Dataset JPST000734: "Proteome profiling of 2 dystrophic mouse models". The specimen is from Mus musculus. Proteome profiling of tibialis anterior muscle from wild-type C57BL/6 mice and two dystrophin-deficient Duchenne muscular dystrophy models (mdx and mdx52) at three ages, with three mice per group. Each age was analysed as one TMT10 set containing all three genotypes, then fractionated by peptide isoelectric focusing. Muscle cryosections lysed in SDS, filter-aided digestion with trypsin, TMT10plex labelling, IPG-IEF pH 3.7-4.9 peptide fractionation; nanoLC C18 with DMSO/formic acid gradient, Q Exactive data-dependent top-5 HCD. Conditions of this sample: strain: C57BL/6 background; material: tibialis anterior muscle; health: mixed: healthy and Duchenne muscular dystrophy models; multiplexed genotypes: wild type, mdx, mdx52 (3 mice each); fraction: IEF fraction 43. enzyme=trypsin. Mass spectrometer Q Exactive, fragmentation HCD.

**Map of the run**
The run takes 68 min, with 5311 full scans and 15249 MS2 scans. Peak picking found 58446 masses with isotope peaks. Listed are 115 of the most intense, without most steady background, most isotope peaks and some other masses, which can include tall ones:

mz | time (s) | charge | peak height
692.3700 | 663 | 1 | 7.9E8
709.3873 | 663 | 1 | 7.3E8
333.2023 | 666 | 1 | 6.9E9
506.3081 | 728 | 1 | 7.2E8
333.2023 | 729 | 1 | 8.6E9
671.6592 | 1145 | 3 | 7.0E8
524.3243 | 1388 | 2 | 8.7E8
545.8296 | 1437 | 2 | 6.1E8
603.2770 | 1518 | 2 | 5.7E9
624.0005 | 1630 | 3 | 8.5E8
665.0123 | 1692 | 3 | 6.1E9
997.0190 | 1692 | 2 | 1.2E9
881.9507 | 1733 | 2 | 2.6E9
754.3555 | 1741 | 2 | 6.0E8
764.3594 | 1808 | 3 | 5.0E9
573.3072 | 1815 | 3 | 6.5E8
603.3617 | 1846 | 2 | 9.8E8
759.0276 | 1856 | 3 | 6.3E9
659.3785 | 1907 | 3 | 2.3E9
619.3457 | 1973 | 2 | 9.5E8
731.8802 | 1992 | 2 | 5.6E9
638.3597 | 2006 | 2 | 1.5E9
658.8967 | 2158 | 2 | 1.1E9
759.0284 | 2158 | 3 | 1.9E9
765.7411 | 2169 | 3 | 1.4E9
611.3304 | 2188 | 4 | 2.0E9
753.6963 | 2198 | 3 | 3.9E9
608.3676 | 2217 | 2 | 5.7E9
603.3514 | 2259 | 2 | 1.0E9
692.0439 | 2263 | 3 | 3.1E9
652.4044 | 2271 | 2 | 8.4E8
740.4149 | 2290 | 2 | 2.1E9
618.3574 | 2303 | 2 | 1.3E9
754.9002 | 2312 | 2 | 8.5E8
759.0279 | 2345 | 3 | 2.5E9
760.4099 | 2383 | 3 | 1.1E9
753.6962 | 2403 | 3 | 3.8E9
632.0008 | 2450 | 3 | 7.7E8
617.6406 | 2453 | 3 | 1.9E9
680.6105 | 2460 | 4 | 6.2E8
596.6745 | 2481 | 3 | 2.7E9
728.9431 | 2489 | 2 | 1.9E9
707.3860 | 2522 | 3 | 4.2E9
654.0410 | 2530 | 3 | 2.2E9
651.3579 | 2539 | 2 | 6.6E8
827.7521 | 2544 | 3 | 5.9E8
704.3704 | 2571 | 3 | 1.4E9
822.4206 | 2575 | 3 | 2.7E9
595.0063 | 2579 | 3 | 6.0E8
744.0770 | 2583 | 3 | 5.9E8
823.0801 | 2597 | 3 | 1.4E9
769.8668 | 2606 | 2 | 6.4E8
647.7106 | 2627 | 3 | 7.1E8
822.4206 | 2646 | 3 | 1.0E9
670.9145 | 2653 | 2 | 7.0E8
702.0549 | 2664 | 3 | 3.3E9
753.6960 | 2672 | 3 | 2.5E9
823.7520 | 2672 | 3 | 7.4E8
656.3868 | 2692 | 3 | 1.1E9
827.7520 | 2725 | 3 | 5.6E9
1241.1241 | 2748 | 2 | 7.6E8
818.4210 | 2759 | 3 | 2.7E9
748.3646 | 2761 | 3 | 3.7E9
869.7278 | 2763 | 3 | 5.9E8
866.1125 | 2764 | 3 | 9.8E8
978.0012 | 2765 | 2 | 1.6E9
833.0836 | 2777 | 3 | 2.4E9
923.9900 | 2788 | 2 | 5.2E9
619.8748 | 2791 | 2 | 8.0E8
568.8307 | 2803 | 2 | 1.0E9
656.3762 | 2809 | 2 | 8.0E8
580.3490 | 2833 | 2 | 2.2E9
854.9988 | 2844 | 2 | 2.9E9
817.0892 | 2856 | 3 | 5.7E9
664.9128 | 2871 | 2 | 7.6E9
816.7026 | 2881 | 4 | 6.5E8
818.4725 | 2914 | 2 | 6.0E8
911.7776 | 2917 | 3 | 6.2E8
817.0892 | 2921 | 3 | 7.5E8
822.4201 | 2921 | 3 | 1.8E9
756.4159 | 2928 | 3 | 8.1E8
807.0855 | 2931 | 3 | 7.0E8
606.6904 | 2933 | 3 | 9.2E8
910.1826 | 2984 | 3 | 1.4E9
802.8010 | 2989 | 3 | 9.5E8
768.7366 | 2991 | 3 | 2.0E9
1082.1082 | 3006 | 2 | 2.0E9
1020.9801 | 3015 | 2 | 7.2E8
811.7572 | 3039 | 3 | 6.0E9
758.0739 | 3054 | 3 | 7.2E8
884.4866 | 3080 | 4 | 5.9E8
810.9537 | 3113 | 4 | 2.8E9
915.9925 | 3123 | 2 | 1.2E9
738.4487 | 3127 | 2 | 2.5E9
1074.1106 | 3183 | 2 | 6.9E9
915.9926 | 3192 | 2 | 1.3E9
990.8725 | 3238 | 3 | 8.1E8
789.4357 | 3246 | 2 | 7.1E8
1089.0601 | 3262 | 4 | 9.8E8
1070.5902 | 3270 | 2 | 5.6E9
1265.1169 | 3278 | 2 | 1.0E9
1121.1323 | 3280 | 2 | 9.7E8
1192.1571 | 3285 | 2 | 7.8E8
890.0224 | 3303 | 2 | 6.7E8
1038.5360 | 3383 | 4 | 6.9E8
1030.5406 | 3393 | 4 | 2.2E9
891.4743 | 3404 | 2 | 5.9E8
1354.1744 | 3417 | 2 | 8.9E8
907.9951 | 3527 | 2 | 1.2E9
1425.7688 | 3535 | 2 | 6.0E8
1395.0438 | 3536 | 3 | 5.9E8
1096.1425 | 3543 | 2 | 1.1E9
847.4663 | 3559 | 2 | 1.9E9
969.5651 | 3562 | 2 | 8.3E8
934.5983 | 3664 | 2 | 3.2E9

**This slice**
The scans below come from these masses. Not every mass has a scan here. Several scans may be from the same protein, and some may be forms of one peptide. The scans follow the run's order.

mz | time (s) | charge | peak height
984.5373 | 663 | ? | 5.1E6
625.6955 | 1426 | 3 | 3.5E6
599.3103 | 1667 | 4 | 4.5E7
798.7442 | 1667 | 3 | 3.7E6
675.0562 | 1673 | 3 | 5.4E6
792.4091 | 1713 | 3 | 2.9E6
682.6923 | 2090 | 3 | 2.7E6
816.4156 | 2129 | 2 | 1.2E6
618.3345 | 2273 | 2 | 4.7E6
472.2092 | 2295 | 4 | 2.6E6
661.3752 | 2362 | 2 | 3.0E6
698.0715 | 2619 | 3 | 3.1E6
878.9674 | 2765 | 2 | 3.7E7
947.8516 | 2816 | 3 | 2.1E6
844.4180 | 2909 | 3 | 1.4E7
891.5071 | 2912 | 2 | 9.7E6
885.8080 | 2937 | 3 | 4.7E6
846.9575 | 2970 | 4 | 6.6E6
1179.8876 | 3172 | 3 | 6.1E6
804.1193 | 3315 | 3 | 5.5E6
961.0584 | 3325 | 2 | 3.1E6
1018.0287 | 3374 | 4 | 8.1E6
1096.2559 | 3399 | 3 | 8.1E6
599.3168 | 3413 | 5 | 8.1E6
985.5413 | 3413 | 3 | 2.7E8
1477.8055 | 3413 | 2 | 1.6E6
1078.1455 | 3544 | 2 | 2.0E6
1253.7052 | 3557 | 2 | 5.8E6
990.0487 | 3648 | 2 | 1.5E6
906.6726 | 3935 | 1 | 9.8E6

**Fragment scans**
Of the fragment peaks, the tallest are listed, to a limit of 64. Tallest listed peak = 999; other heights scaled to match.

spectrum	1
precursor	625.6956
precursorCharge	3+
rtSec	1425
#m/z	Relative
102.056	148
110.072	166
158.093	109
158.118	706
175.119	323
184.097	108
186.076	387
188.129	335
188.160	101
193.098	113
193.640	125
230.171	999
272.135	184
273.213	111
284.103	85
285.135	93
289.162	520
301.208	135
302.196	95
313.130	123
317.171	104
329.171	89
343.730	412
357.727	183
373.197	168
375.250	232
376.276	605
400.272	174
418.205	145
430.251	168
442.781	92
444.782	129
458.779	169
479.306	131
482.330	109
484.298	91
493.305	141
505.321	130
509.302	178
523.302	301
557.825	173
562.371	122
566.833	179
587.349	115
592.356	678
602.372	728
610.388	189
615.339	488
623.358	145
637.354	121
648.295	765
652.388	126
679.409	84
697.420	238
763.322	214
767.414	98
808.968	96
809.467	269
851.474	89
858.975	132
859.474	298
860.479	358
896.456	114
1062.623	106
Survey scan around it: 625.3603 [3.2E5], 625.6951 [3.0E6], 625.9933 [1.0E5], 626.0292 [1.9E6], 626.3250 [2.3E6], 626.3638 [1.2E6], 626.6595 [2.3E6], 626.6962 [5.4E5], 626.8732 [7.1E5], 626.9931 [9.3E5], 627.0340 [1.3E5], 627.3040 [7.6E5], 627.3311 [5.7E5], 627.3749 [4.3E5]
Peptide candidates:
* (tmt)-AEK(tmt)EEK(succ)PEK(tmt)	90%
From: Triadin (Trdn, E9Q9K5)
Peaks accounted for:
* 376.276 = y1 +K(tmt)
* 505.321 = y2 +E
* 602.372 = y3 +P
* 301.208 = b1 +(tmt)-A
* 430.251 = b2 +E
* 458.779 = b4²⁺ +K(tmt)E
* 523.302 = b5²⁺ +E
* 637.354 = b6²⁺ +K(succ)
* 273.213 = a1
* 102.056 = imm(E)
* 230.171 = tag ion

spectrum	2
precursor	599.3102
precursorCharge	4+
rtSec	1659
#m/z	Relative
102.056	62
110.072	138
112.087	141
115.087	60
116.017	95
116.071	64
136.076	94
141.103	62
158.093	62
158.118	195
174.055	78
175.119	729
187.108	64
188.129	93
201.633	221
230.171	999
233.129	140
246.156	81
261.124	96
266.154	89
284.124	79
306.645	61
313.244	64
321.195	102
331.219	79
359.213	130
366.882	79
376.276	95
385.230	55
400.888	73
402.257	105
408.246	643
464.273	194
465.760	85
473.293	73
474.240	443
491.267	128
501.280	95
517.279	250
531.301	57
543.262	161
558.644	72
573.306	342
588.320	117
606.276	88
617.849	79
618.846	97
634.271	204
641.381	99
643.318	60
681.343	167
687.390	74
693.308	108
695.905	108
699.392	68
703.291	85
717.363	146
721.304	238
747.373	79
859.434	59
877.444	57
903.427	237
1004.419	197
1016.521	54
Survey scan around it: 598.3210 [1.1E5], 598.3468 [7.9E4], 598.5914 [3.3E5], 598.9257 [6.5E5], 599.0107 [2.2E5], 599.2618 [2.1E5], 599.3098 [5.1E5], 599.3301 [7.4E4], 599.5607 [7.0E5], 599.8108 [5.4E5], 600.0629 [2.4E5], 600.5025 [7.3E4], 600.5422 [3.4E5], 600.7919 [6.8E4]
Peptide candidates:
* (tmt)-EDC(cam)SPADK(tmt)PYIEEARR	99%
From: Carboxymethylenebutenolidase homolog (Cmbl, Q8R1G2)
Peaks accounted for:
* 175.119 = y1 +R
* 331.219 = y2 +R
* 402.257 = y3 +A
* 201.633 = y3²⁺
* 531.301 = y4 +E
* 266.154 = y4²⁺
* 517.279 = y8²⁺
* 695.905 = y9²⁺ +K(tmt)
* 464.273 = y9³⁺
* 558.644 = y12³⁺ +PAD
* 359.213 = b1 +(tmt)-E
* 474.240 = b2 +D
* 634.271 = b3 +C(cam)
* 721.304 = b4 +S
* 1004.419 = b7 +PAD
* 681.343 = b8²⁺ +K(tmt)
* 158.093 = y1-NH3
* 385.230 = y3-NH3
* 643.318 = y5-NH3
* 1016.521 = y8-NH3
* 687.390 = y9-NH3²⁺
* 703.291 = b4-H2O
* 859.434 = b11-NH3²⁺
* 606.276 = a3
* 693.308 = a4
* 233.129 = internal PY-CO
* 261.124 = internal PY
* 284.124 = internal PAD
* 473.293 = internal DK(tmt)
* 641.381 = internal PADK(tmt)
* 102.056 = imm(E)
* 112.087 = imm(R-NH3)
* 136.076 = imm(Y)
* 230.171 = tag ion

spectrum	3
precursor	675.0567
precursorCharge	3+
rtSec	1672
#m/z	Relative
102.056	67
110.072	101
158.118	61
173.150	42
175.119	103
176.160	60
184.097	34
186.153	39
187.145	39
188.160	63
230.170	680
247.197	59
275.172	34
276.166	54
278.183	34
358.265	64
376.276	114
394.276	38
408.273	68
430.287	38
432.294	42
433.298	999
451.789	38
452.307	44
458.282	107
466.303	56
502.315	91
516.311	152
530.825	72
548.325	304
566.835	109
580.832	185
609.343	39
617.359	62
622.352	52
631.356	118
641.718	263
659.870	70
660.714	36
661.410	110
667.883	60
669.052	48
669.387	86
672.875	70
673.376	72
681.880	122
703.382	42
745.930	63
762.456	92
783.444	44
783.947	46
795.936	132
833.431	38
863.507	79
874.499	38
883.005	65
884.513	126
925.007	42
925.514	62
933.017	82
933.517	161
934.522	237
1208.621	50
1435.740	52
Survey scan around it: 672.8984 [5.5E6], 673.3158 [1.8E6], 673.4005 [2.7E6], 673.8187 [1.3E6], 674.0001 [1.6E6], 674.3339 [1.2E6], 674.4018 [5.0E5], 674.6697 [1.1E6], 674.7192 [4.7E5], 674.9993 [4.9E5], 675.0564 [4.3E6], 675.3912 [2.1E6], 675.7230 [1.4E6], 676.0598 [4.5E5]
Peptide candidates:
* (tmt)-K(succ)K(tmt)SEETTIDGK(tmt)	90%
From: Triadin (Trdn, E9Q9K5)
Peaks accounted for:
* 376.276 = y1 +K(tmt)
* 433.298 = y2 +G
* 548.325 = y3 +D
* 661.410 = y4 +I
* 762.456 = y5 +T
* 863.507 = y6 +T
* 1208.621 = y9 +SEE
* 783.444 = y10²⁺ +K(tmt)
* 458.282 = b1 +(tmt)-K(succ)
* 408.273 = b2²⁺ +K(tmt)
* 451.789 = b3²⁺ +S
* 516.311 = b4²⁺ +E
* 580.832 = b5²⁺ +E
* 631.356 = b6²⁺ +T
* 681.880 = b7²⁺ +T
* 795.936 = b9²⁺ +ID
* 358.265 = y1-H2O
* 622.352 = b6-H2O²⁺
* 672.875 = b7-H2O²⁺
* 430.287 = a1
* 669.052 = precursor-H2O³⁺
* 669.387 = precursor-NH3³⁺
* 703.382 = internal K(tmt)SEE
* 102.056 = imm(E)
* 230.170 = tag ion
* 673.376 = b7-H2O²⁺ iso1
* 783.947 = y10²⁺ iso1

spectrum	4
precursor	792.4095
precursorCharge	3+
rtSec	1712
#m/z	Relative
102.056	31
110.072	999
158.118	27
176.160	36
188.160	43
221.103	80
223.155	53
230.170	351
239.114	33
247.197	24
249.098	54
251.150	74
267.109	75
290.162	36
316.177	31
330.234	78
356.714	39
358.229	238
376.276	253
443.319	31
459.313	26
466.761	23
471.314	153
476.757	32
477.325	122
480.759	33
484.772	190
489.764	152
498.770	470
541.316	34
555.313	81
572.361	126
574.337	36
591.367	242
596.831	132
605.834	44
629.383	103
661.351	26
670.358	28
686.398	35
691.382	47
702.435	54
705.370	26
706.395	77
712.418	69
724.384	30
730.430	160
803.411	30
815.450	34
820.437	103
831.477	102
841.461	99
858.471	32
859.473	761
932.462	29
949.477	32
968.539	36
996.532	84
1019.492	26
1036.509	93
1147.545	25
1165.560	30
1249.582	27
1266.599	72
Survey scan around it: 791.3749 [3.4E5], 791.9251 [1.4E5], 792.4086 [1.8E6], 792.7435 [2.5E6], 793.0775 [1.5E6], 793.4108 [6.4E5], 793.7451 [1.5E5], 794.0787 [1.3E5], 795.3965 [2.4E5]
Peptide candidates:
* (tmt)-QITGTEHLTESENDNTK(tmt)	99%
From: PDZ and LIM domain protein 5 (Pdlim5, Q8CI51)
Peaks accounted for:
* 376.276 = y1 +K(tmt)
* 477.325 = y2 +T
* 591.367 = y3 +N
* 706.395 = y4 +D
* 820.437 = y5 +N
* 949.477 = y6 +E
* 1036.509 = y7 +S
* 1165.560 = y8 +E
* 1266.599 = y9 +T
* 358.229 = b1 +(tmt)-Q
* 471.314 = b2 +I
* 572.361 = b3 +T
* 629.383 = b4 +G
* 730.430 = b5 +T
* 859.473 = b6 +E
* 996.532 = b7 +H
* 498.770 = b7²⁺
* 555.313 = b8²⁺ +L
* 605.834 = b9²⁺ +T
* 670.358 = b10²⁺ +E
* 459.313 = y2-H2O
* 574.337 = y3-NH3
* 803.411 = y5-NH3
* 1019.492 = y7-NH3
* 1147.545 = y8-H2O
* 1249.582 = y9-NH3
* 712.418 = b5-H2O
* 841.461 = b6-H2O
* 489.764 = b7-H2O²⁺
* 596.831 = b9-H2O²⁺
* 661.351 = b10-H2O²⁺
* 330.234 = a1
* 443.319 = a2
* 702.435 = a5
* 831.477 = a6
* 968.539 = a7
* 223.155 = internal HL-CO
* 239.114 = internal EH-CO
* 249.098 = internal EH-H2O
* 251.150 = internal HL
* 267.109 = internal EH
* 102.056 = imm(E)
* 110.072 = imm(H)
* 230.170 = tag ion

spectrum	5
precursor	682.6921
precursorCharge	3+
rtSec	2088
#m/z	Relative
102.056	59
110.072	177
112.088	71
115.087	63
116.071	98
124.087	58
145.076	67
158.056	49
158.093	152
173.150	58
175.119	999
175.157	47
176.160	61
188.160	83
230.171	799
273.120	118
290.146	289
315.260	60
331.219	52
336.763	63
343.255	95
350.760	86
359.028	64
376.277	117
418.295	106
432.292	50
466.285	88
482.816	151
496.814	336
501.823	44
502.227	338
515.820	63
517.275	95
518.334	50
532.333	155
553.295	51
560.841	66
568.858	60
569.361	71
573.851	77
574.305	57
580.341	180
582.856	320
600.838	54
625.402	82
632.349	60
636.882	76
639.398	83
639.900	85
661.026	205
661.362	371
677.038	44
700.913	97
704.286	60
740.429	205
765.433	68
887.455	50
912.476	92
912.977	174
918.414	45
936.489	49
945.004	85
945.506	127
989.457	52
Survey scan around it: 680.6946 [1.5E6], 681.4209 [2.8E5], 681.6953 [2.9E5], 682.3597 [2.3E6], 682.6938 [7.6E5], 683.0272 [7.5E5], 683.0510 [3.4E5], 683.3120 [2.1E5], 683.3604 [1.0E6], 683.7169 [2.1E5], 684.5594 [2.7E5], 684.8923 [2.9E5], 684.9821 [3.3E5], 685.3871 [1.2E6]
Peptide candidates:
* (tmt)-LK(tmt)YEATISDM(ox)EDR as its M+1 isotope	99%
From: Myosin-14 (Myh14, Q6URW6)
Peaks accounted for:
* 175.119 = y1 +R
* 290.146 = y2 +D
* 343.255 = b1 +(tmt)-L
* 350.760 = b2²⁺ +K(tmt)
* 432.292 = b3²⁺ +Y
* 496.814 = b4²⁺ +E
* 532.333 = b5²⁺ +A
* 582.856 = b6²⁺ +T
* 639.398 = b7²⁺ +I
* 740.429 = b9²⁺ +SD
* 158.093 = y1-NH3
* 273.120 = y2-NH3
* 502.227 = y4-CH4SO
* 704.286 = y6-CH4SO
* 918.414 = y8-CH4SO
* 989.457 = y9-CH4SO
* 573.851 = b6-H2O²⁺
* 315.260 = a1
* 661.026 = precursor-CH4SO³⁺
* 102.056 = imm(E)
* 112.088 = imm(R-NH3)
* 230.171 = tag ion
* 639.900 = b7²⁺ iso1
* 661.362 = precursor-CH4SO³⁺ iso1

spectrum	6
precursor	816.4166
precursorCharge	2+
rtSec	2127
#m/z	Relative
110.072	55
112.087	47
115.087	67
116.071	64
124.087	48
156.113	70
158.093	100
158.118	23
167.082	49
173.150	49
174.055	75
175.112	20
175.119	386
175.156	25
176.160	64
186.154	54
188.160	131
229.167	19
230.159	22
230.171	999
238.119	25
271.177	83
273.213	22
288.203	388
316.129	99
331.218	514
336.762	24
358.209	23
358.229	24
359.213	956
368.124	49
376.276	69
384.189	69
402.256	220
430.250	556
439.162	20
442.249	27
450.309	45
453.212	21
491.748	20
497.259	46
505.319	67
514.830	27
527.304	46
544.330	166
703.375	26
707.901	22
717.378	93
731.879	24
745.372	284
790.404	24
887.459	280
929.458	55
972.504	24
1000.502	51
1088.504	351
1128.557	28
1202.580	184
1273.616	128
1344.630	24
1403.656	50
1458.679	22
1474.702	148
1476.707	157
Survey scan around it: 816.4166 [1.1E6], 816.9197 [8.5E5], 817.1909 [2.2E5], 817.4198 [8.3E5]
Peptide candidates:
* (tmt)-EAPW(diox)PSAQSEIR	90%
From: GTPase-activating protein and VPS9 domain-containing protein 1 (Gapvd1, Q6PAR5)
Peaks accounted for:
* 175.119 = y1 +R
* 288.203 = y2 +I
* 703.375 = y6
* 790.404 = y7 +S
* 887.459 = y8 +P
* 1202.580 = y10 +PW(diox)
* 1273.616 = y11 +A
* 359.213 = b1 +(tmt)-E
* 430.250 = b2 +A
* 527.304 = b3 +P
* 745.372 = b4 +W(diox)
* 929.458 = b6 +PS
* 1000.502 = b7 +A
* 1128.557 = b8 +Q
* 1344.630 = b10 +SE
* 158.093 = y1-NH3
* 271.177 = y2-NH3
* 1088.504 = y9-NH3
* 331.218 = a1
* 402.256 = a2
* 717.378 = a4
* 972.504 = a7
* 316.129 = internal PW(diox)
* 384.189 = internal PSAQ
* 112.087 = imm(R-NH3)
* 230.171 = tag ion

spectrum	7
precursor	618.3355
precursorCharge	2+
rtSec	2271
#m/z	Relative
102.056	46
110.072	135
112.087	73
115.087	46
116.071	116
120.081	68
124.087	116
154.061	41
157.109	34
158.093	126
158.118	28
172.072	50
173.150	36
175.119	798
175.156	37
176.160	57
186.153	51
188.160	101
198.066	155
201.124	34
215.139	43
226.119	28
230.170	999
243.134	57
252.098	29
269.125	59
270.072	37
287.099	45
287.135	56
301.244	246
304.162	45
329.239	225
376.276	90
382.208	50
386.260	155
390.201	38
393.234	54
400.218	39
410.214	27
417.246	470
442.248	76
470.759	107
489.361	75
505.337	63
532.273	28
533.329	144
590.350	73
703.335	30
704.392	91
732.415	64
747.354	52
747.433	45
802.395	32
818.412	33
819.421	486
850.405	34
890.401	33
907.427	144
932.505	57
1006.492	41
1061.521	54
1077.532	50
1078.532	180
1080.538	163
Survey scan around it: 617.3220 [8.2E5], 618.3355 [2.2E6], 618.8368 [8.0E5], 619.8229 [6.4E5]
Peptide candidates:
* (tmt)-VGFGNDLER	99%
From: Myomesin-3 (Myom3, A2ABU4)
Peaks accounted for:
* 175.119 = y1 +R
* 304.162 = y2 +E
* 417.246 = y3 +L
* 532.273 = y4 +D
* 703.335 = y6 +GN
* 850.405 = y7 +F
* 907.427 = y8 +G
* 329.239 = b1 +(tmt)-V
* 386.260 = b2 +G
* 533.329 = b3 +F
* 590.350 = b4 +G
* 704.392 = b5 +N
* 819.421 = b6 +D
* 932.505 = b7 +L
* 157.109 = y1-H2O
* 158.093 = y1-NH3
* 287.135 = y2-NH3
* 400.218 = y3-NH3
* 890.401 = y8-NH3
* 802.395 = b6-NH3
* 301.244 = a1
* 505.337 = a3
* 172.072 = internal GN
* 215.139 = internal LE-CO
* 243.134 = internal LE
* 287.099 = internal GND
* 102.056 = imm(E)
* 112.087 = imm(R-NH3)
* 120.081 = imm(F)
* 230.170 = tag ion

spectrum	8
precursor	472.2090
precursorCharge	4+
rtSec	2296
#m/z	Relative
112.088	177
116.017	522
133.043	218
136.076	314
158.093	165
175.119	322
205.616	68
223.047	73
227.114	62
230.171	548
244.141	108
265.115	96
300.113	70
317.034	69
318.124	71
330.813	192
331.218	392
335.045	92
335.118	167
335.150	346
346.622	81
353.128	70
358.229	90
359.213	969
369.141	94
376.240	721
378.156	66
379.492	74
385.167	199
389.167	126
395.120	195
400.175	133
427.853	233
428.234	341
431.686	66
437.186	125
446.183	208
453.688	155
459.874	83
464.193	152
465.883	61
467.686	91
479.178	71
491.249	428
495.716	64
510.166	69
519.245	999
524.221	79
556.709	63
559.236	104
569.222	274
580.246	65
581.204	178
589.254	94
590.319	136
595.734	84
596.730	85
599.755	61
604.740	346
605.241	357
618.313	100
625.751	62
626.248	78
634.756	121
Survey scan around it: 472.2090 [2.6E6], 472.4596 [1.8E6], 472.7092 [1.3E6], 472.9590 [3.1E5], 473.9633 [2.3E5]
Peptide candidates:
* (tmt)-EC(cam)VAYQYQLEC(cam)R + a potassium ion in place of a proton (+37.956 Da) (site open)	90%
From: Syncoilin (Sync, Q9EPM5)
Peaks accounted for:
* 175.119 = y1 +R
* 335.150 = y2 +C(cam)
* 634.756 = y9²⁺
* 359.213 = b1 +(tmt)-E
* 519.245 = b2 +C(cam)
* 618.313 = b3 +V
* 158.093 = y1-NH3
* 318.124 = y2-NH3
* 625.751 = y9-H2O²⁺
* 626.248 = y9-NH3²⁺
* 331.218 = a1
* 491.249 = a2
* 590.319 = a3
* 112.088 = imm(R-NH3)
* 133.043 = imm(C(cam))
* 136.076 = imm(Y)
* 230.171 = tag ion

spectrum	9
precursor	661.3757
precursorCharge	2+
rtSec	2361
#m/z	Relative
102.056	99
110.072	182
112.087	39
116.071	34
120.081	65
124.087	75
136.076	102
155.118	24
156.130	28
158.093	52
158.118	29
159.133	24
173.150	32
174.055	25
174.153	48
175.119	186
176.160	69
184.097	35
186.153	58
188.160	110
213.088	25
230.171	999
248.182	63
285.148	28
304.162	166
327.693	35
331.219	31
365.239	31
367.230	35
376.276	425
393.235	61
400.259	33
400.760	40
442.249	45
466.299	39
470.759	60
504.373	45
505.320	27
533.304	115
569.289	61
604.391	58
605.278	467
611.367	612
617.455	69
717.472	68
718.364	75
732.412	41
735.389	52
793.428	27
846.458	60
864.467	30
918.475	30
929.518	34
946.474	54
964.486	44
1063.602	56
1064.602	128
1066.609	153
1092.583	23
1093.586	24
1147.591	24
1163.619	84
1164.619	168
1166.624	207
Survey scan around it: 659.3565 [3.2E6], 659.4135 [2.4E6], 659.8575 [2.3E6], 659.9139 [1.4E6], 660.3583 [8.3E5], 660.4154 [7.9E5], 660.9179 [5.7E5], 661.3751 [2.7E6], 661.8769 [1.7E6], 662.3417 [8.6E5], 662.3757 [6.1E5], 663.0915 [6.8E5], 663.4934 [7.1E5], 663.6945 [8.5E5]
Peptide candidates:
* (tmt)-EDMIDIK(tmt)	75%
From: Ras-related protein Rab-6A (Rab6a, P35279), if the peptide is right
Peaks accounted for:
* 376.276 = y1 +K(tmt)
* 604.391 = y3 +DI
* 717.472 = y4 +I
* 605.278 = b3 +(tmt)-EDM
* 718.364 = b4 +I
* 946.474 = b6 +DI
* 331.219 = a1
* 918.475 = a6
* 102.056 = imm(E)
* 230.171 = tag ion

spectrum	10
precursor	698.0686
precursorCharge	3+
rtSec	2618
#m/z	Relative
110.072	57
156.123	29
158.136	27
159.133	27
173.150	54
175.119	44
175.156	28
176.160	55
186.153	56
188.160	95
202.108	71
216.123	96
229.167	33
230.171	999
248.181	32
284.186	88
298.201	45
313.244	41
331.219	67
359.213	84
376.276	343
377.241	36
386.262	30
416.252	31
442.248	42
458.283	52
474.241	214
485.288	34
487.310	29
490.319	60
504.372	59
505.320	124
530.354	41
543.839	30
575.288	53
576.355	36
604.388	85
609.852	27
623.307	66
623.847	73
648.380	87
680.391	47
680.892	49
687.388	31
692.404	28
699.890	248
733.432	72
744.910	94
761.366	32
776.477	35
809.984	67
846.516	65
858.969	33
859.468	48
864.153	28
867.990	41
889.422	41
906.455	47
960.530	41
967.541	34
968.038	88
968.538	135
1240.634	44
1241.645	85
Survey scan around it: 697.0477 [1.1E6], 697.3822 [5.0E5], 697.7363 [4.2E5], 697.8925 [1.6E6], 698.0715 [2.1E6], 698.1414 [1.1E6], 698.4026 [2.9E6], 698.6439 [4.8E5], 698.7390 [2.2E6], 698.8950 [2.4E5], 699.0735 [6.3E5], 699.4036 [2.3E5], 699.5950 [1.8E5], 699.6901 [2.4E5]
Peptide candidates:
* (tmt)-EDTWQK(tmt)LEVEK(tmt)	99%
From: Chymase (Cma1, P21844)
Peaks accounted for:
* 376.276 = y1 +K(tmt)
* 505.320 = y2 +E
* 604.388 = y3 +V
* 733.432 = y4 +E
* 846.516 = y5 +L
* 809.984 = y9²⁺
* 359.213 = b1 +(tmt)-E
* 474.241 = b2 +D
* 575.288 = b3 +T
* 761.366 = b4 +W
* 889.422 = b5 +Q
* 623.847 = b6²⁺ +K(tmt)
* 680.391 = b7²⁺ +L
* 744.910 = b8²⁺ +E
* 858.969 = b10²⁺ +VE
* 487.310 = y2-H2O
* 331.219 = a1
* 230.171 = tag ion
* 680.892 = b7²⁺ iso1
* 859.468 = b10²⁺ iso1

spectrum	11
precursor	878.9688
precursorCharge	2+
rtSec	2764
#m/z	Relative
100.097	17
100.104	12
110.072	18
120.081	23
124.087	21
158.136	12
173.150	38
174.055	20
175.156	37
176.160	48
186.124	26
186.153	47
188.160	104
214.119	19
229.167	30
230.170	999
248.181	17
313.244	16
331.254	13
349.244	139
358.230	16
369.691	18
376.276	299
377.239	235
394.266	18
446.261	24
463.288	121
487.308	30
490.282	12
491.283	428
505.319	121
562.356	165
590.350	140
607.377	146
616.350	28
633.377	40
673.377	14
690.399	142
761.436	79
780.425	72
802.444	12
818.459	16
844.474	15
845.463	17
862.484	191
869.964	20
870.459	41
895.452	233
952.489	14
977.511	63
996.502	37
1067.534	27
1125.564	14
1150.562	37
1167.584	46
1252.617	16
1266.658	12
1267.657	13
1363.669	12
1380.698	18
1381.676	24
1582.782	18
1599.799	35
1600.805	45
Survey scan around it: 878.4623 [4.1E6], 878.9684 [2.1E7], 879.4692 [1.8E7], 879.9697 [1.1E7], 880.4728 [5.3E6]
Peptide candidates:
* (tmt)-FNVW(kyn)DTAGQEK(tmt)	90%
From: GTP-binding nuclear protein Ran, testis-specific isoform (Rasl2-9, Q61820) (or a close relative)
Peaks accounted for:
* 376.276 = y1 +K(tmt)
* 505.319 = y2 +E
* 633.377 = y3 +Q
* 690.399 = y4 +G
* 761.436 = y5 +A
* 862.484 = y6 +T
* 977.511 = y7 +D
* 1167.584 = y8 +W(kyn)
* 1266.658 = y9 +V
* 1380.698 = y10 +N
* 377.239 = b1 +(tmt)-F
* 491.283 = b2 +N
* 590.350 = b3 +V
* 780.425 = b4 +W(kyn)
* 895.452 = b5 +D
* 996.502 = b6 +T
* 1067.534 = b7 +A
* 1252.617 = b9 +GQ
* 487.308 = y2-H2O
* 616.350 = y3-NH3
* 673.377 = y4-NH3
* 844.474 = y6-H2O
* 845.463 = y6-NH3
* 1150.562 = y8-NH3
* 349.244 = a1
* 463.288 = a2
* 562.356 = a3
* 869.964 = precursor-H2O²⁺
* 870.459 = precursor-NH3²⁺
* 186.124 = internal NV-CO
* 214.119 = internal NV
* 120.081 = imm(F)
* 230.170 = tag ion
* 1267.657 = y9 iso1

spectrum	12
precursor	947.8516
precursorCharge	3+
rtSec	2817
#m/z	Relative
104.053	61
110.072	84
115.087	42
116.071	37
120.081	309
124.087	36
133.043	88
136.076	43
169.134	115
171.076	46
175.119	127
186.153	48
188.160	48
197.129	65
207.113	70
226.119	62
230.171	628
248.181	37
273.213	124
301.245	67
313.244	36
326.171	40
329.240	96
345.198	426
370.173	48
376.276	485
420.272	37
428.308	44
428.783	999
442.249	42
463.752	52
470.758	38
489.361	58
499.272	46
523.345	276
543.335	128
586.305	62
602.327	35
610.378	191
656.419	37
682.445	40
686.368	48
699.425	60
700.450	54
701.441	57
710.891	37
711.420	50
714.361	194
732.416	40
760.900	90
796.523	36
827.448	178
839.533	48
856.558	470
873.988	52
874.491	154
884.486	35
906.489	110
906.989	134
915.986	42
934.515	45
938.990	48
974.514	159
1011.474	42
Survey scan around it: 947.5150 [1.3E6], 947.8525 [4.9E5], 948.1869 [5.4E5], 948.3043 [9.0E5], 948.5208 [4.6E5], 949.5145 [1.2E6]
Peptide candidates:
* (tmt)-DPGSQLFPVEGNASQIDPQVK(tmt)R as its M+1 isotope	85%
From: Cardiac-enriched FHL2-interacting protein (CEFIP, D3Z1D3)
Peaks accounted for:
* 175.119 = y1 +R
* 856.558 = y5
* 428.783 = y5²⁺
* 345.198 = b1 +(tmt)-D
* 442.249 = b2 +P
* 499.272 = b3 +G
* 586.305 = b4 +S
* 714.361 = b5 +Q
* 827.448 = b6 +L
* 974.514 = b7 +F
* 839.533 = y5-NH3
* 420.272 = y5-NH3²⁺
* 686.368 = a5
* 169.134 = internal PV-CO
* 197.129 = internal PV
* 226.119 = internal PQ
* 326.171 = internal PVE
* 370.173 = internal PGSQ
* 682.445 = internal PQVK(tmt)
* 120.081 = imm(F)
* 230.171 = tag ion

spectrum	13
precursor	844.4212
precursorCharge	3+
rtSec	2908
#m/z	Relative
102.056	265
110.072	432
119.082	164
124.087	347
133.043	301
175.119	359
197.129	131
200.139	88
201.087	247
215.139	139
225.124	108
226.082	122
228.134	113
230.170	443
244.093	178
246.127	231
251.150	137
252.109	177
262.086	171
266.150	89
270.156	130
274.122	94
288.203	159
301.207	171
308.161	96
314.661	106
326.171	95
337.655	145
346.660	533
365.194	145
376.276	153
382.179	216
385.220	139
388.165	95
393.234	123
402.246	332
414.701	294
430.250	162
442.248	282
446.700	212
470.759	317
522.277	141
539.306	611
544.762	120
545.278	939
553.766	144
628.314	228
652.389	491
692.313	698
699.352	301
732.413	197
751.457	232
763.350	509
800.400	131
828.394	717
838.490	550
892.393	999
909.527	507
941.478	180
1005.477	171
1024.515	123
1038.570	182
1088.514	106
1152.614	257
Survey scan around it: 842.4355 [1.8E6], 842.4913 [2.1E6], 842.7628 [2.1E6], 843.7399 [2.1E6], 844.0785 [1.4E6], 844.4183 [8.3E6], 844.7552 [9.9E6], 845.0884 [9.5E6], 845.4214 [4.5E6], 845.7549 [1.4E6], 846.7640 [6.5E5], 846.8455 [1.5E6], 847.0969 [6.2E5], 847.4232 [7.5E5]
Peptide candidates:
* (tmt)-AEDM(ox)AELTC(cam)LNEASVLHNLR	99%
From: Myosin-14 (Myh14, Q6URW6)
Peaks accounted for:
* 175.119 = y1 +R
* 288.203 = y2 +L
* 402.246 = y3 +N
* 539.306 = y4 +H
* 270.156 = y4²⁺
* 652.389 = y5 +L
* 751.457 = y6 +V
* 838.490 = y7 +S
* 909.527 = y8 +A
* 1038.570 = y9 +E
* 1152.614 = y10 +N
* 301.207 = b1 +(tmt)-A
* 430.250 = b2 +E
* 545.278 = b3 +D
* 692.313 = b4 +M(ox)
* 763.350 = b5 +A
* 892.393 = b6 +E
* 1005.477 = b7 +L
* 385.220 = y3-NH3
* 522.277 = y4-NH3
* 628.314 = b4-CH4SO
* 699.352 = b5-CH4SO
* 828.394 = b6-CH4SO
* 941.478 = b7-CH4SO
* 1088.514 = b8-H2O
* 197.129 = internal LT-H2O
* 200.139 = internal LN-CO
* 201.087 = internal AE
* 215.139 = internal LT
* 226.082 = internal NE-H2O
* 228.134 = internal LN
* 244.093 = internal NE
* 246.127 = internal C(cam)L-CO
* 251.150 = internal LH
* 252.109 = internal HN
* 262.086 = internal TC(cam)
* 274.122 = internal C(cam)L
* 365.194 = internal LHN
* 388.165 = internal C(cam)LN
* 102.056 = imm(E)
* 110.072 = imm(H)
* 133.043 = imm(C(cam))
* 230.170 = tag ion

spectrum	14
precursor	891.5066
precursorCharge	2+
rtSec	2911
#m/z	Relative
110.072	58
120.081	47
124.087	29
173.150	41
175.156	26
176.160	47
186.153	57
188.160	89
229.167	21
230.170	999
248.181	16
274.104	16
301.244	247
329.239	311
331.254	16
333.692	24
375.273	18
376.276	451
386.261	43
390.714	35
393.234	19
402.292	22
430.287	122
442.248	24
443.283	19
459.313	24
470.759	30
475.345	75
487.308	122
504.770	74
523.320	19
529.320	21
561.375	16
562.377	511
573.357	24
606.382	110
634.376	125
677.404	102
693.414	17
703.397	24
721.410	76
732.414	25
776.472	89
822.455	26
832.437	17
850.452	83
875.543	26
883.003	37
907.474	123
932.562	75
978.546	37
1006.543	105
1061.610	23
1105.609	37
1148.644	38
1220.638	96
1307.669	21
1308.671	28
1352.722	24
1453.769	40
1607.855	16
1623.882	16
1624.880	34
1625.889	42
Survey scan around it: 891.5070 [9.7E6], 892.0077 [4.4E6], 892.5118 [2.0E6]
Peptide candidates:
* (tmt)-VTGFSEGVVDSVK(tmt)	99%
From: Transmembrane and coiled-coil domains protein 1 (Tmcc1, Q69ZZ6)
Peaks accounted for:
* 376.276 = y1 +K(tmt)
* 475.345 = y2 +V
* 562.377 = y3 +S
* 677.404 = y4 +D
* 776.472 = y5 +V
* 875.543 = y6 +V
* 932.562 = y7 +G
* 1061.610 = y8 +E
* 1148.644 = y9 +S
* 1352.722 = y11 +GF
* 1453.769 = y12 +T
* 329.239 = b1 +(tmt)-V
* 430.287 = b2 +T
* 487.308 = b3 +G
* 634.376 = b4 +F
* 721.410 = b5 +S
* 850.452 = b6 +E
* 907.474 = b7 +G
* 1006.543 = b8 +V
* 1105.609 = b9 +V
* 1220.638 = b10 +D
* 1307.669 = b11 +S
* 703.397 = b5-H2O
* 832.437 = b6-H2O
* 301.244 = a1
* 402.292 = a2
* 459.313 = a3
* 606.382 = a4
* 693.414 = a5
* 822.455 = a6
* 978.546 = a8
* 274.104 = internal SEG
* 120.081 = imm(F)
* 230.170 = tag ion
* 1308.671 = b11 iso1

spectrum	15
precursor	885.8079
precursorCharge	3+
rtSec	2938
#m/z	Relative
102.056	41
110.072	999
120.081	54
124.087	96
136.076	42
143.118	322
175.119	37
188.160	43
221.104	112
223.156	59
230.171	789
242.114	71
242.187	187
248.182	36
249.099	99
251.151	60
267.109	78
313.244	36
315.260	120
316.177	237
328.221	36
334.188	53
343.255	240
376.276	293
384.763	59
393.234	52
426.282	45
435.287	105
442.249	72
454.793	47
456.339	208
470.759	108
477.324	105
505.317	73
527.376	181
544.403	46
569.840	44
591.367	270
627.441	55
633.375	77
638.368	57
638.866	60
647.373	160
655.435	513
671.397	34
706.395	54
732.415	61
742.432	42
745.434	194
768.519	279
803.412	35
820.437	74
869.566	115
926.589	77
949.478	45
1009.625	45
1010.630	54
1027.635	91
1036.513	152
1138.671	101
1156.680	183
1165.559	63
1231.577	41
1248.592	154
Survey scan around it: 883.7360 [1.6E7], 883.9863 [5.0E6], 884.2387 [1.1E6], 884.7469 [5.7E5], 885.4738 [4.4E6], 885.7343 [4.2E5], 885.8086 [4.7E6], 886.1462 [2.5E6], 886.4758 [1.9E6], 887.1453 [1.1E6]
Peptide candidates: unidentified

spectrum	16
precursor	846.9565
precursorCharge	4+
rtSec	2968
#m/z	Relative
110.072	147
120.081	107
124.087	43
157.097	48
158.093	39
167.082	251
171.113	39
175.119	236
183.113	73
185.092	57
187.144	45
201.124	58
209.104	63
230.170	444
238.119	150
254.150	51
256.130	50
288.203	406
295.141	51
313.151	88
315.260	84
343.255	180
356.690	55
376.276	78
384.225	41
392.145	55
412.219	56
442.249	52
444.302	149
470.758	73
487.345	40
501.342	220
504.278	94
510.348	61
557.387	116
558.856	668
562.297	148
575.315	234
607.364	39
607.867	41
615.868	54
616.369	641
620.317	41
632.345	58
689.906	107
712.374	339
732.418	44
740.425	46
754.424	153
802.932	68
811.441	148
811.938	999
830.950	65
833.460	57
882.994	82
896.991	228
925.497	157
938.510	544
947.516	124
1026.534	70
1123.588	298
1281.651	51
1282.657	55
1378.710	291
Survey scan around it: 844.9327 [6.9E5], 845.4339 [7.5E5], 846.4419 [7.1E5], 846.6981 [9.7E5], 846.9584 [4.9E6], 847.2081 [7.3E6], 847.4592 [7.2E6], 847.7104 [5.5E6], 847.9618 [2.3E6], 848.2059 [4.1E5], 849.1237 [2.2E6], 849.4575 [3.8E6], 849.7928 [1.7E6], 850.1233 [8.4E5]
Peptide candidates:
* (tmt)-ITISK(tmt)N(deam)DFEDAVTIPSAPTNVHASEIR	99%
From: Myomesin-3 (Myom3, A2ABU4)
Peaks accounted for:
* 175.119 = y1 +R
* 288.203 = y2 +I
* 504.278 = y4 +SE
* 575.315 = y5 +A
* 712.374 = y6 +H
* 356.690 = y6²⁺
* 811.441 = y7 +V
* 1026.534 = y9 +TN
* 1123.588 = y10 +P
* 562.297 = y10²⁺
* 1281.651 = y12 +SA
* 1378.710 = y13 +P
* 343.255 = b1 +(tmt)-I
* 444.302 = b2 +T
* 557.387 = b3 +I
* 501.342 = b5²⁺ +SK(tmt)
* 558.856 = b6²⁺ +N(deam)
* 616.369 = b7²⁺ +D
* 689.906 = b8²⁺ +F
* 754.424 = b9²⁺ +E
* 811.938 = b10²⁺ +D
* 896.991 = b12²⁺ +AV
* 947.516 = b13²⁺ +T
* 158.093 = y1-NH3
* 607.364 = b7-H2O²⁺
* 802.932 = b10-H2O²⁺
* 938.510 = b13-H2O²⁺
* 315.260 = a1
* 157.097 = internal PS-CO
* 167.082 = internal PS-H2O
* 171.113 = internal AV
* 183.113 = internal IS-H2O
* 185.092 = internal PS
* 201.124 = internal IS
* 209.104 = internal HA
* 238.119 = internal PSA-H2O
* 256.130 = internal PSA
* 295.141 = internal PTN-H2O
* 313.151 = internal PTN
* 392.145 = internal DFE
* 412.219 = internal PTNV
* 620.317 = internal PTNVHA
* 110.072 = imm(H)
* 120.081 = imm(F)
* 230.170 = tag ion
* 607.867 = b7-H2O²⁺ iso1
* 1282.657 = y12 iso1

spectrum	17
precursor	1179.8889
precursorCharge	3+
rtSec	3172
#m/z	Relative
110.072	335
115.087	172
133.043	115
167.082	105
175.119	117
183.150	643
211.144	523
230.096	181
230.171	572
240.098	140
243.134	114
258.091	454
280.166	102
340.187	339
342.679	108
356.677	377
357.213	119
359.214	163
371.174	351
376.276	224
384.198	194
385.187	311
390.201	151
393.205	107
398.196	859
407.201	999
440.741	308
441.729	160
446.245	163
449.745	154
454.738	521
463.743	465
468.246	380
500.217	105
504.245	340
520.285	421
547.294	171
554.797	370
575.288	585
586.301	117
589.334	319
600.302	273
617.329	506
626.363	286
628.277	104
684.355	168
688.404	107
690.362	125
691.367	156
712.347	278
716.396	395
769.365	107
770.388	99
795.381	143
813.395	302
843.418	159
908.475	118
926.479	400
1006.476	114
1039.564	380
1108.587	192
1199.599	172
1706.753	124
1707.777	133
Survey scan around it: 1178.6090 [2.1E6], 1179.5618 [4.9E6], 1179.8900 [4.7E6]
Peptide candidates:
* (tmt)-ESEHTLLC(cam)PLEQVPC(cam)LN(deam)SEYGC(cam)PLSM(ox)AR as its M+1 isotope	35%
* (tmt)-ESEHTLLC(cam)PLEQVPC(cam)LNSEYGC(cam)PLSM(ox)AR as its M+2 isotope	30%
* (tmt)-ESEHTLLC(cam)PLEQ(deam)VPC(cam)LNSEYGC(cam)PLSM(ox)AR as its M+1 isotope	25%
From: F-box only protein 40 (Fbxo40, P62932)
Peaks accounted for under the best match:
* 175.119 = y1 +R
* 690.362 = y6
* 359.214 = b1 +(tmt)-E
* 446.245 = b2 +S
* 575.288 = b3 +E
* 712.347 = b4 +H
* 356.677 = b4²⁺
* 813.395 = b5 +T
* 407.201 = b5²⁺
* 926.479 = b6 +L
* 463.743 = b6²⁺
* 1039.564 = b7 +L
* 520.285 = b7²⁺
* 1199.599 = b8 +C(cam)
* 600.302 = b8²⁺
* 626.363 = y6-CH4SO
* 843.418 = y8-CH4SO
* 1006.476 = y9-CH4SO
* 795.381 = b5-H2O
* 398.196 = b5-H2O²⁺
* 908.475 = b6-H2O
* 454.738 = b6-H2O²⁺
* 547.294 = a3
* 684.355 = a4
* 183.150 = internal PL-CO
* 211.144 = internal PL
* 230.096 = internal C(cam)P-CO
* 243.134 = internal LE
* 258.091 = internal C(cam)P
* 340.187 = internal PLE
* 371.174 = internal LC(cam)P
* 468.246 = internal PLEQ
* 500.217 = internal C(cam)PLE
* 110.072 = imm(H)
* 133.043 = imm(C(cam))
* 230.171 = tag ion
* 691.367 = y6 iso1

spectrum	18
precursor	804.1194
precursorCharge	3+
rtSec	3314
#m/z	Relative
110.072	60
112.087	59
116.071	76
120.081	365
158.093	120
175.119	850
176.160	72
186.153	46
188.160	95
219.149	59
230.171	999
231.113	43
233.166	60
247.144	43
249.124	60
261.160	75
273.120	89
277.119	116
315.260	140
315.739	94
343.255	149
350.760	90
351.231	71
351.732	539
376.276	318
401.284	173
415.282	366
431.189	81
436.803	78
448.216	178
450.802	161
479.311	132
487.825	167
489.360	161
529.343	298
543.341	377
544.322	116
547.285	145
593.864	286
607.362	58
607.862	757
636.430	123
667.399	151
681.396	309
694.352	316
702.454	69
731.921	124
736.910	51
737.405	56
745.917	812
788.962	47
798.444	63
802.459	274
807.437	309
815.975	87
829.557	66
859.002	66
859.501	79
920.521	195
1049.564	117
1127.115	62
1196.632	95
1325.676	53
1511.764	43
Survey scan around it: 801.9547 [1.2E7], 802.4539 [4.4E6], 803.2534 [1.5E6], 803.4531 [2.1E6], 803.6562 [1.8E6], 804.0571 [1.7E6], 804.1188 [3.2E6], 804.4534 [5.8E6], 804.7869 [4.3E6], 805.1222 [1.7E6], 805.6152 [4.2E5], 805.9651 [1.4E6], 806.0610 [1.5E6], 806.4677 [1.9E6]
Peptide candidates:
* (tmt)-IK(tmt)EAGQEFEIIFVSADR	99%
From: Nucleoredoxin (Nxn, P97346)
Peaks accounted for:
* 175.119 = y1 +R
* 448.216 = y4 +SAD
* 547.285 = y5 +V
* 694.352 = y6 +F
* 807.437 = y7 +I
* 920.521 = y8 +I
* 1049.564 = y9 +E
* 1196.632 = y10 +F
* 1325.676 = y11 +E
* 343.255 = b1 +(tmt)-I
* 350.760 = b2²⁺ +K(tmt)
* 829.557 = b3 +E
* 415.282 = b3²⁺
* 450.802 = b4²⁺ +A
* 479.311 = b5²⁺ +G
* 543.341 = b6²⁺ +Q
* 607.862 = b7²⁺ +E
* 681.396 = b8²⁺ +F
* 745.917 = b9²⁺ +E
* 802.459 = b10²⁺ +I
* 859.002 = b11²⁺ +I
* 158.093 = y1-NH3
* 273.120 = y2-NH3
* 431.189 = y4-NH3
* 736.910 = b9-H2O²⁺
* 737.405 = b9-NH3²⁺
* 315.260 = a1
* 798.444 = precursor-NH3³⁺
* 219.149 = internal FV-CO
* 233.166 = internal IF-CO
* 247.144 = internal FV
* 249.124 = internal EF-CO
* 261.160 = internal IF
* 277.119 = internal EF
* 112.087 = imm(R-NH3)
* 120.081 = imm(F)
* 230.171 = tag ion
* 859.501 = b11²⁺ iso1

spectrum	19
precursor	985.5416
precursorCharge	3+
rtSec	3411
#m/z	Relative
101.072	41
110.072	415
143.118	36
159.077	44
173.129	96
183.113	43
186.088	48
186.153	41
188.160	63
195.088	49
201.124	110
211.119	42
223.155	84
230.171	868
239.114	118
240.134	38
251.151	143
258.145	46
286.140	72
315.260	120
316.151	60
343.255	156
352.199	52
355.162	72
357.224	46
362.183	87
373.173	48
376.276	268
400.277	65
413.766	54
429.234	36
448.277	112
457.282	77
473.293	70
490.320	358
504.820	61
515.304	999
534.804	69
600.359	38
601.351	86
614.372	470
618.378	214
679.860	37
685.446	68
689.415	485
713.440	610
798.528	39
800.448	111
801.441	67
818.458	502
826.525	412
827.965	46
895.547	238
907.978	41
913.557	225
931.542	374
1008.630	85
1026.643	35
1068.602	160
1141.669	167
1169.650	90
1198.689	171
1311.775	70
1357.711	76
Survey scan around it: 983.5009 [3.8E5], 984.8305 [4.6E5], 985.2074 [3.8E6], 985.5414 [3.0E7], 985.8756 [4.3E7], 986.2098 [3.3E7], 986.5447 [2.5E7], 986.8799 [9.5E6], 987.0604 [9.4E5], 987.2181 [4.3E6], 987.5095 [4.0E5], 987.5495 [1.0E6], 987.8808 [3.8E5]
Peptide candidates:
* (tmt)-IGDVVLSIDGISAQGMTHLEAQNK(tmt)	99%
From: PDZ and LIM domain protein 5 (Pdlim5, Q8CI51)
Peaks accounted for:
* 376.276 = y1 +K(tmt)
* 490.320 = y2 +N
* 618.378 = y3 +Q
* 689.415 = y4 +A
* 818.458 = y5 +E
* 931.542 = y6 +L
* 1068.602 = y7 +H
* 534.804 = y7²⁺
* 1169.650 = y8 +T
* 1357.711 = y10 +GM
* 343.255 = b1 +(tmt)-I
* 400.277 = b2 +G
* 515.304 = b3 +D
* 614.372 = b4 +V
* 713.440 = b5 +V
* 826.525 = b6 +L
* 913.557 = b7 +S
* 1026.643 = b8 +I
* 1141.669 = b9 +D
* 1198.689 = b10 +G
* 1311.775 = b11 +I
* 473.293 = y2-NH3
* 601.351 = y3-NH3
* 800.448 = y5-H2O
* 895.547 = b7-H2O
* 1008.630 = b8-H2O
* 315.260 = a1
* 685.446 = a5
* 798.528 = a6
* 159.077 = internal SA
* 173.129 = internal LS-CO
* 183.113 = internal LS-H2O
* 186.088 = internal QG
* 201.124 = internal LS
* 211.119 = internal TH-CO
* 223.155 = internal HL-CO
* 239.114 = internal TH
* 240.134 = internal GIS-H2O
* 251.151 = internal HL
* 258.145 = internal GIS
* 286.140 = internal IDG
* 316.151 = internal SID
* 352.199 = internal THL
* 373.173 = internal SIDG
* 429.234 = internal LSID
* 101.072 = imm(Q)
* 110.072 = imm(H)
* 230.171 = tag ion

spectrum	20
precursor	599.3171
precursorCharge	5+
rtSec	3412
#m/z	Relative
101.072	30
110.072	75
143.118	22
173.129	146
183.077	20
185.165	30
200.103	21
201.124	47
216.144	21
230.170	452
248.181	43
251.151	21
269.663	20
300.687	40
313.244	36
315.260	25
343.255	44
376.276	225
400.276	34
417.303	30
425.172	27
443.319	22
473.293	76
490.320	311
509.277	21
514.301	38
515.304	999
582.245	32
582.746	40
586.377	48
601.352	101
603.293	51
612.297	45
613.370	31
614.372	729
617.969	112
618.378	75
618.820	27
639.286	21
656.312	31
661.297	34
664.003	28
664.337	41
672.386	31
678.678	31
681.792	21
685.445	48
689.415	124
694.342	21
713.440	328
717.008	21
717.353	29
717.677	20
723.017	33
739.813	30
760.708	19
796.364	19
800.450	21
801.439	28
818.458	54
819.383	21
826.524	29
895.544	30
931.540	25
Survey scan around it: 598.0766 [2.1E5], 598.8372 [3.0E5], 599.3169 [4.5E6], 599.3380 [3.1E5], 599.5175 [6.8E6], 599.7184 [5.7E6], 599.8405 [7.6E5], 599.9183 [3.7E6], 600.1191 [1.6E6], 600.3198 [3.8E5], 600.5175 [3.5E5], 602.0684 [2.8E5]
Relative to scan 19, this peptide measures about 37.95 Da heavier. Shared peaks include that scan's b5, b6, y1, y2, y3, y4, y5 and y6.
Peptide candidates:
* (tmt)-IGDVVLSIDGISAQGMTHLEAQNK(tmt) with a calcium ion in place of two protons (+37.947 Da) (unlocalised)	90%
From: PDZ and LIM domain protein 5 (Pdlim5, Q8CI51)
Peaks accounted for:
* 376.276 = y1 +K(tmt)
* 490.320 = y2 +N
* 618.378 = y3 +Q
* 689.415 = y4 +A
* 818.458 = y5 +E
* 931.540 = y6 +L
* 656.312 = y16³⁺
* 723.017 = y18³⁺ +SI
* 760.708 = y19³⁺ +L
* 343.255 = b1 +(tmt)-I
* 400.276 = b2 +G
* 515.304 = b3 +D
* 614.372 = b4 +V
* 713.440 = b5 +V
* 826.524 = b6 +L
* 473.293 = y2-NH3
* 601.352 = y3-NH3
* 672.386 = y4-NH3
* 800.450 = y5-H2O
* 801.439 = y5-NH3
* 895.544 = b7-H2O
* 315.260 = a1
* 586.377 = a4
* 685.445 = a5
* 173.129 = internal LS-CO
* 200.103 = internal AQ
* 201.124 = internal LS
* 251.151 = internal HL
* 101.072 = imm(Q)
* 110.072 = imm(H)
* 230.170 = tag ion

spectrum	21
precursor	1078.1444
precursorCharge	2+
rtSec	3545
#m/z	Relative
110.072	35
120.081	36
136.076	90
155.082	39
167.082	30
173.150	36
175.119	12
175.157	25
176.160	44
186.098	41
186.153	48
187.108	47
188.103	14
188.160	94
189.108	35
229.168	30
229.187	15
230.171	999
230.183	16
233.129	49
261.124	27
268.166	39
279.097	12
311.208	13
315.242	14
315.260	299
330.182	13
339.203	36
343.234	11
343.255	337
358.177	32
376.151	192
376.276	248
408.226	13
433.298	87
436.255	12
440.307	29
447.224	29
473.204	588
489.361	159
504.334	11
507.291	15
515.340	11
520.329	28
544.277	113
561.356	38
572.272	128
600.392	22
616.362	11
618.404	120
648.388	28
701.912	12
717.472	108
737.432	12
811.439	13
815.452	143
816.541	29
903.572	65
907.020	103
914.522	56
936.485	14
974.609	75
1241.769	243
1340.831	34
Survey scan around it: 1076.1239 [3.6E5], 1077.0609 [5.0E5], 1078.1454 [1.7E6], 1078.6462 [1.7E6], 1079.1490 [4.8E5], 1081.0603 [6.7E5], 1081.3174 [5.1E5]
Peptide candidates:
* (tmt)-LPPYDVPGIASVVELK(tmt)	99%
From: Nuclear pore complex protein Nup160 (Nup160, Q9Z0W3)
Peaks accounted for:
* 376.276 = y1 +K(tmt)
* 489.361 = y2 +L
* 618.404 = y3 +E
* 717.472 = y4 +V
* 816.541 = y5 +V
* 903.572 = y6 +S
* 974.609 = y7 +A
* 1241.769 = y10 +PGI
* 1340.831 = y11 +V
* 907.020 = y15²⁺
* 343.255 = b1 +(tmt)-L
* 440.307 = b2 +P
* 815.452 = b5 +PYD
* 914.522 = b6 +V
* 600.392 = y3-H2O
* 315.260 = a1
* 155.082 = internal PG
* 187.108 = internal SV
* 233.129 = internal PY-CO
* 261.124 = internal PY
* 268.166 = internal PGI
* 279.097 = internal YD
* 339.203 = internal PGIA
* 358.177 = internal PPY
* 376.151 = internal PYD
* 473.204 = internal PPYD
* 572.272 = internal PPYDV
* 136.076 = imm(Y)
* 230.171 = tag ion

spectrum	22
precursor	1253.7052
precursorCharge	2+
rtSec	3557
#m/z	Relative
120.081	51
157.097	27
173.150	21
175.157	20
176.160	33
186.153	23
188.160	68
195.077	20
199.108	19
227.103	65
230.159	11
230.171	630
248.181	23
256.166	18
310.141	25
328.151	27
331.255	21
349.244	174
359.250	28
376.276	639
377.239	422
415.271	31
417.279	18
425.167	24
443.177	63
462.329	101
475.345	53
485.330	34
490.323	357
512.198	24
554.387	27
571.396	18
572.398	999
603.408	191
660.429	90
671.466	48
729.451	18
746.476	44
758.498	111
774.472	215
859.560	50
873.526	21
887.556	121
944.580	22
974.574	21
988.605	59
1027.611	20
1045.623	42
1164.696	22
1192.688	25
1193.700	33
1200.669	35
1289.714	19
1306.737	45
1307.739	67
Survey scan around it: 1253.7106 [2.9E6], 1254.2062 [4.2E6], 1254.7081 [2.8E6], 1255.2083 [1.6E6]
Peptide candidates:
* (tmt)-FLLGNLTGFNPETDSVPVK(tmt)	99%
From: Isoleucine--tRNA ligase, mitochondrial (Iars2, Q8BIJ6)
Peaks accounted for:
* 376.276 = y1 +K(tmt)
* 475.345 = y2 +V
* 572.398 = y3 +P
* 671.466 = y4 +V
* 758.498 = y5 +S
* 873.526 = y6 +D
* 974.574 = y7 +T
* 1200.669 = y9 +PE
* 377.239 = b1 +(tmt)-F
* 490.323 = b2 +L
* 603.408 = b3 +L
* 660.429 = b4 +G
* 774.472 = b5 +N
* 887.556 = b6 +L
* 988.605 = b7 +T
* 1045.623 = b8 +G
* 1192.688 = b9 +F
* 1306.737 = b10 +N
* 359.250 = y1-NH3
* 554.387 = y3-H2O
* 1027.611 = b8-H2O
* 1289.714 = b10-NH3
* 349.244 = a1
* 462.329 = a2
* 746.476 = a5
* 859.560 = a6
* 1164.696 = a9
* 199.108 = internal PE-CO
* 227.103 = internal PE
* 310.141 = internal PET-H2O
* 328.151 = internal PET
* 443.177 = internal PETD
* 120.081 = imm(F)
* 230.171 = tag ion
* 1193.700 = b9 iso1
* 1307.739 = b10 iso1

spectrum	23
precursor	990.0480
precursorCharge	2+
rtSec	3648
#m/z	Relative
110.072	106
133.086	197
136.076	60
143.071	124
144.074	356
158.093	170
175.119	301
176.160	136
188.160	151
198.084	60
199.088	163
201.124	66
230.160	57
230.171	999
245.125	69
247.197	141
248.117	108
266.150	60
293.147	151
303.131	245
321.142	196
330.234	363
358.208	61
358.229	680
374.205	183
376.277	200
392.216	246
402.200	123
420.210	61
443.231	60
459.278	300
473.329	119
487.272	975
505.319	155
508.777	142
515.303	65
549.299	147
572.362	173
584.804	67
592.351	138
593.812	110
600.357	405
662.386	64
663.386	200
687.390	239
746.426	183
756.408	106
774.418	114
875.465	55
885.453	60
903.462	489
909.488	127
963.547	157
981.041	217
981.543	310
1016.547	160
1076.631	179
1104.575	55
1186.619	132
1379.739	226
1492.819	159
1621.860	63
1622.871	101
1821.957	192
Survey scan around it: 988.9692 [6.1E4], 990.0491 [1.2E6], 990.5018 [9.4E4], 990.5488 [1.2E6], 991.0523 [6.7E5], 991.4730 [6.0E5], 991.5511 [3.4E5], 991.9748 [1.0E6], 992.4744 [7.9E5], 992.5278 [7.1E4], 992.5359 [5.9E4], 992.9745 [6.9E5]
Peptide candidates:
* (tmt)-QELSSELSTLLSSLSR	99%
From: Nucleoporin NUP188 (Nup188, Q6ZQH8)
Peaks accounted for:
* 175.119 = y1 +R
* 549.299 = y5
* 662.386 = y6 +L
* 963.547 = y9 +STL
* 1076.631 = y10 +L
* 1379.739 = y13 +SSE
* 1492.819 = y14 +L
* 1621.860 = y15 +E
* 358.229 = b1 +(tmt)-Q
* 487.272 = b2 +E
* 600.357 = b3 +L
* 687.390 = b4 +S
* 774.418 = b5 +S
* 903.462 = b6 +E
* 1016.547 = b7 +L
* 158.093 = y1-NH3
* 245.125 = y2-NH3
* 358.208 = y3-NH3
* 756.408 = b5-H2O
* 885.453 = b6-H2O
* 1186.619 = b9-H2O
* 330.234 = a1
* 459.278 = a2
* 572.362 = a3
* 746.426 = a5
* 875.465 = a6
* 981.041 = precursor-H2O²⁺
* 981.543 = precursor-NH3²⁺
* 201.124 = internal LS
* 230.171 = tag ion
* 1622.871 = y15 iso1

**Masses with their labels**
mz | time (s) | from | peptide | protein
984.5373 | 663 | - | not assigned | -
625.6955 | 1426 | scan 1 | (tmt)-AEK(tmt)EEK(succ)PEK(tmt) | Trdn
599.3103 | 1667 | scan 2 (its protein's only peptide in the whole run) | (tmt)-EDC(cam)SPADK(tmt)PYIEEARR | Cmbl (rests on one peptide)
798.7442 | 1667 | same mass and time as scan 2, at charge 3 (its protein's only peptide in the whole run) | (tmt)-EDC(cam)SPADK(tmt)PYIEEARR | Cmbl (rests on one peptide)
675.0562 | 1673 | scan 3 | (tmt)-K(succ)K(tmt)SEETTIDGK(tmt) | Trdn
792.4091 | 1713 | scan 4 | (tmt)-QITGTEHLTESENDNTK(tmt) | Pdlim5
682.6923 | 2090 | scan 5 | (tmt)-LK(tmt)YEATISDM(ox)EDR as its M+1 isotope | Myh14
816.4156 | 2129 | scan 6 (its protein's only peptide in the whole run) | (tmt)-EAPW(diox)PSAQSEIR | Gapvd1 (rests on one peptide)
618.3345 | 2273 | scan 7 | (tmt)-VGFGNDLER | Myom3
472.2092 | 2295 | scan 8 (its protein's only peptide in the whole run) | (tmt)-EC(cam)VAYQYQLEC(cam)R + a potassium ion in place of a proton (+37.956 Da) (site open) | Sync (rests on one peptide)
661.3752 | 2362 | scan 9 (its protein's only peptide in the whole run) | (tmt)-EDMIDIK(tmt) (uncertain) | Rab6a, if the peptide is right (rests on one peptide)
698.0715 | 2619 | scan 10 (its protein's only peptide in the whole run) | (tmt)-EDTWQK(tmt)LEVEK(tmt) | Cma1 (rests on one peptide)
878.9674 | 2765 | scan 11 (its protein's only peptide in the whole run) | (tmt)-FNVW(kyn)DTAGQEK(tmt) | Rasl2-9 (or a close relative) (rests on one peptide)
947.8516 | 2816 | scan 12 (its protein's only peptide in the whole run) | (tmt)-DPGSQLFPVEGNASQIDPQVK(tmt)R as its M+1 isotope | CEFIP (rests on one peptide)
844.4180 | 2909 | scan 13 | (tmt)-AEDM(ox)AELTC(cam)LNEASVLHNLR | Myh14
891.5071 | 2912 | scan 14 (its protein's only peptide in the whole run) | (tmt)-VTGFSEGVVDSVK(tmt) | Tmcc1 (rests on one peptide)
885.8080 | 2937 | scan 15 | not assigned | -
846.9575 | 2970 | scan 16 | (tmt)-ITISK(tmt)N(deam)DFEDAVTIPSAPTNVHASEIR | Myom3
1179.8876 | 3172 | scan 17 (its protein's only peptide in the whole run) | (tmt)-ESEHTLLC(cam)PLEQVPC(cam)LN(deam)SEYGC(cam)PLSM(ox)AR as its M+1 isotope (uncertain) | Fbxo40 (rests on one peptide)
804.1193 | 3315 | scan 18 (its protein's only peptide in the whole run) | (tmt)-IK(tmt)EAGQEFEIIFVSADR | Nxn (rests on one peptide)
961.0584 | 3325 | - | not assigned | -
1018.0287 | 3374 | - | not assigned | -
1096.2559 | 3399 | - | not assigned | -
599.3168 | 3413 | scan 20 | (tmt)-IGDVVLSIDGISAQGMTHLEAQNK(tmt) plus a calcium ion in place of two protons (+37.947 Da), site not determined | Pdlim5
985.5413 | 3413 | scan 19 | (tmt)-IGDVVLSIDGISAQGMTHLEAQNK(tmt) | Pdlim5
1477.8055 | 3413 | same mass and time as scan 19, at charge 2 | (tmt)-IGDVVLSIDGISAQGMTHLEAQNK(tmt) | Pdlim5
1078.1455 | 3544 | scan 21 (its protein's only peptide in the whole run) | (tmt)-LPPYDVPGIASVVELK(tmt) | Nup160 (rests on one peptide)
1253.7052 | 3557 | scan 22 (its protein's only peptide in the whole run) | (tmt)-FLLGNLTGFNPETDSVPVK(tmt) | Iars2 (rests on one peptide)
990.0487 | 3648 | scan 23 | (tmt)-QELSSELSTLLSSLSR | Nup188
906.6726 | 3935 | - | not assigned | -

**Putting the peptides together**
- Scans 1 and 3: 2 peptides of Triadin (Trdn, E9Q9K5). These scans cover residues 149-157 and 333-343 of its 693 residues.
- Scans 4, 19 and 20: 2 peptides of PDZ and LIM domain protein 5 (Pdlim5, Q8CI51). These scans cover residues 46-69 and 288-304 of its 591 residues.
- Scans 5 and 13: 2 peptides of Myosin-14 (Myh14, Q6URW6). These scans cover residues 103-122 and 1051-1063 of its 2000 residues.
- Scans 7 and 16: 2 peptides of Myomesin-3 (Myom3, A2ABU4). These scans cover residues 102-110 and 488-514 of its 1439 residues.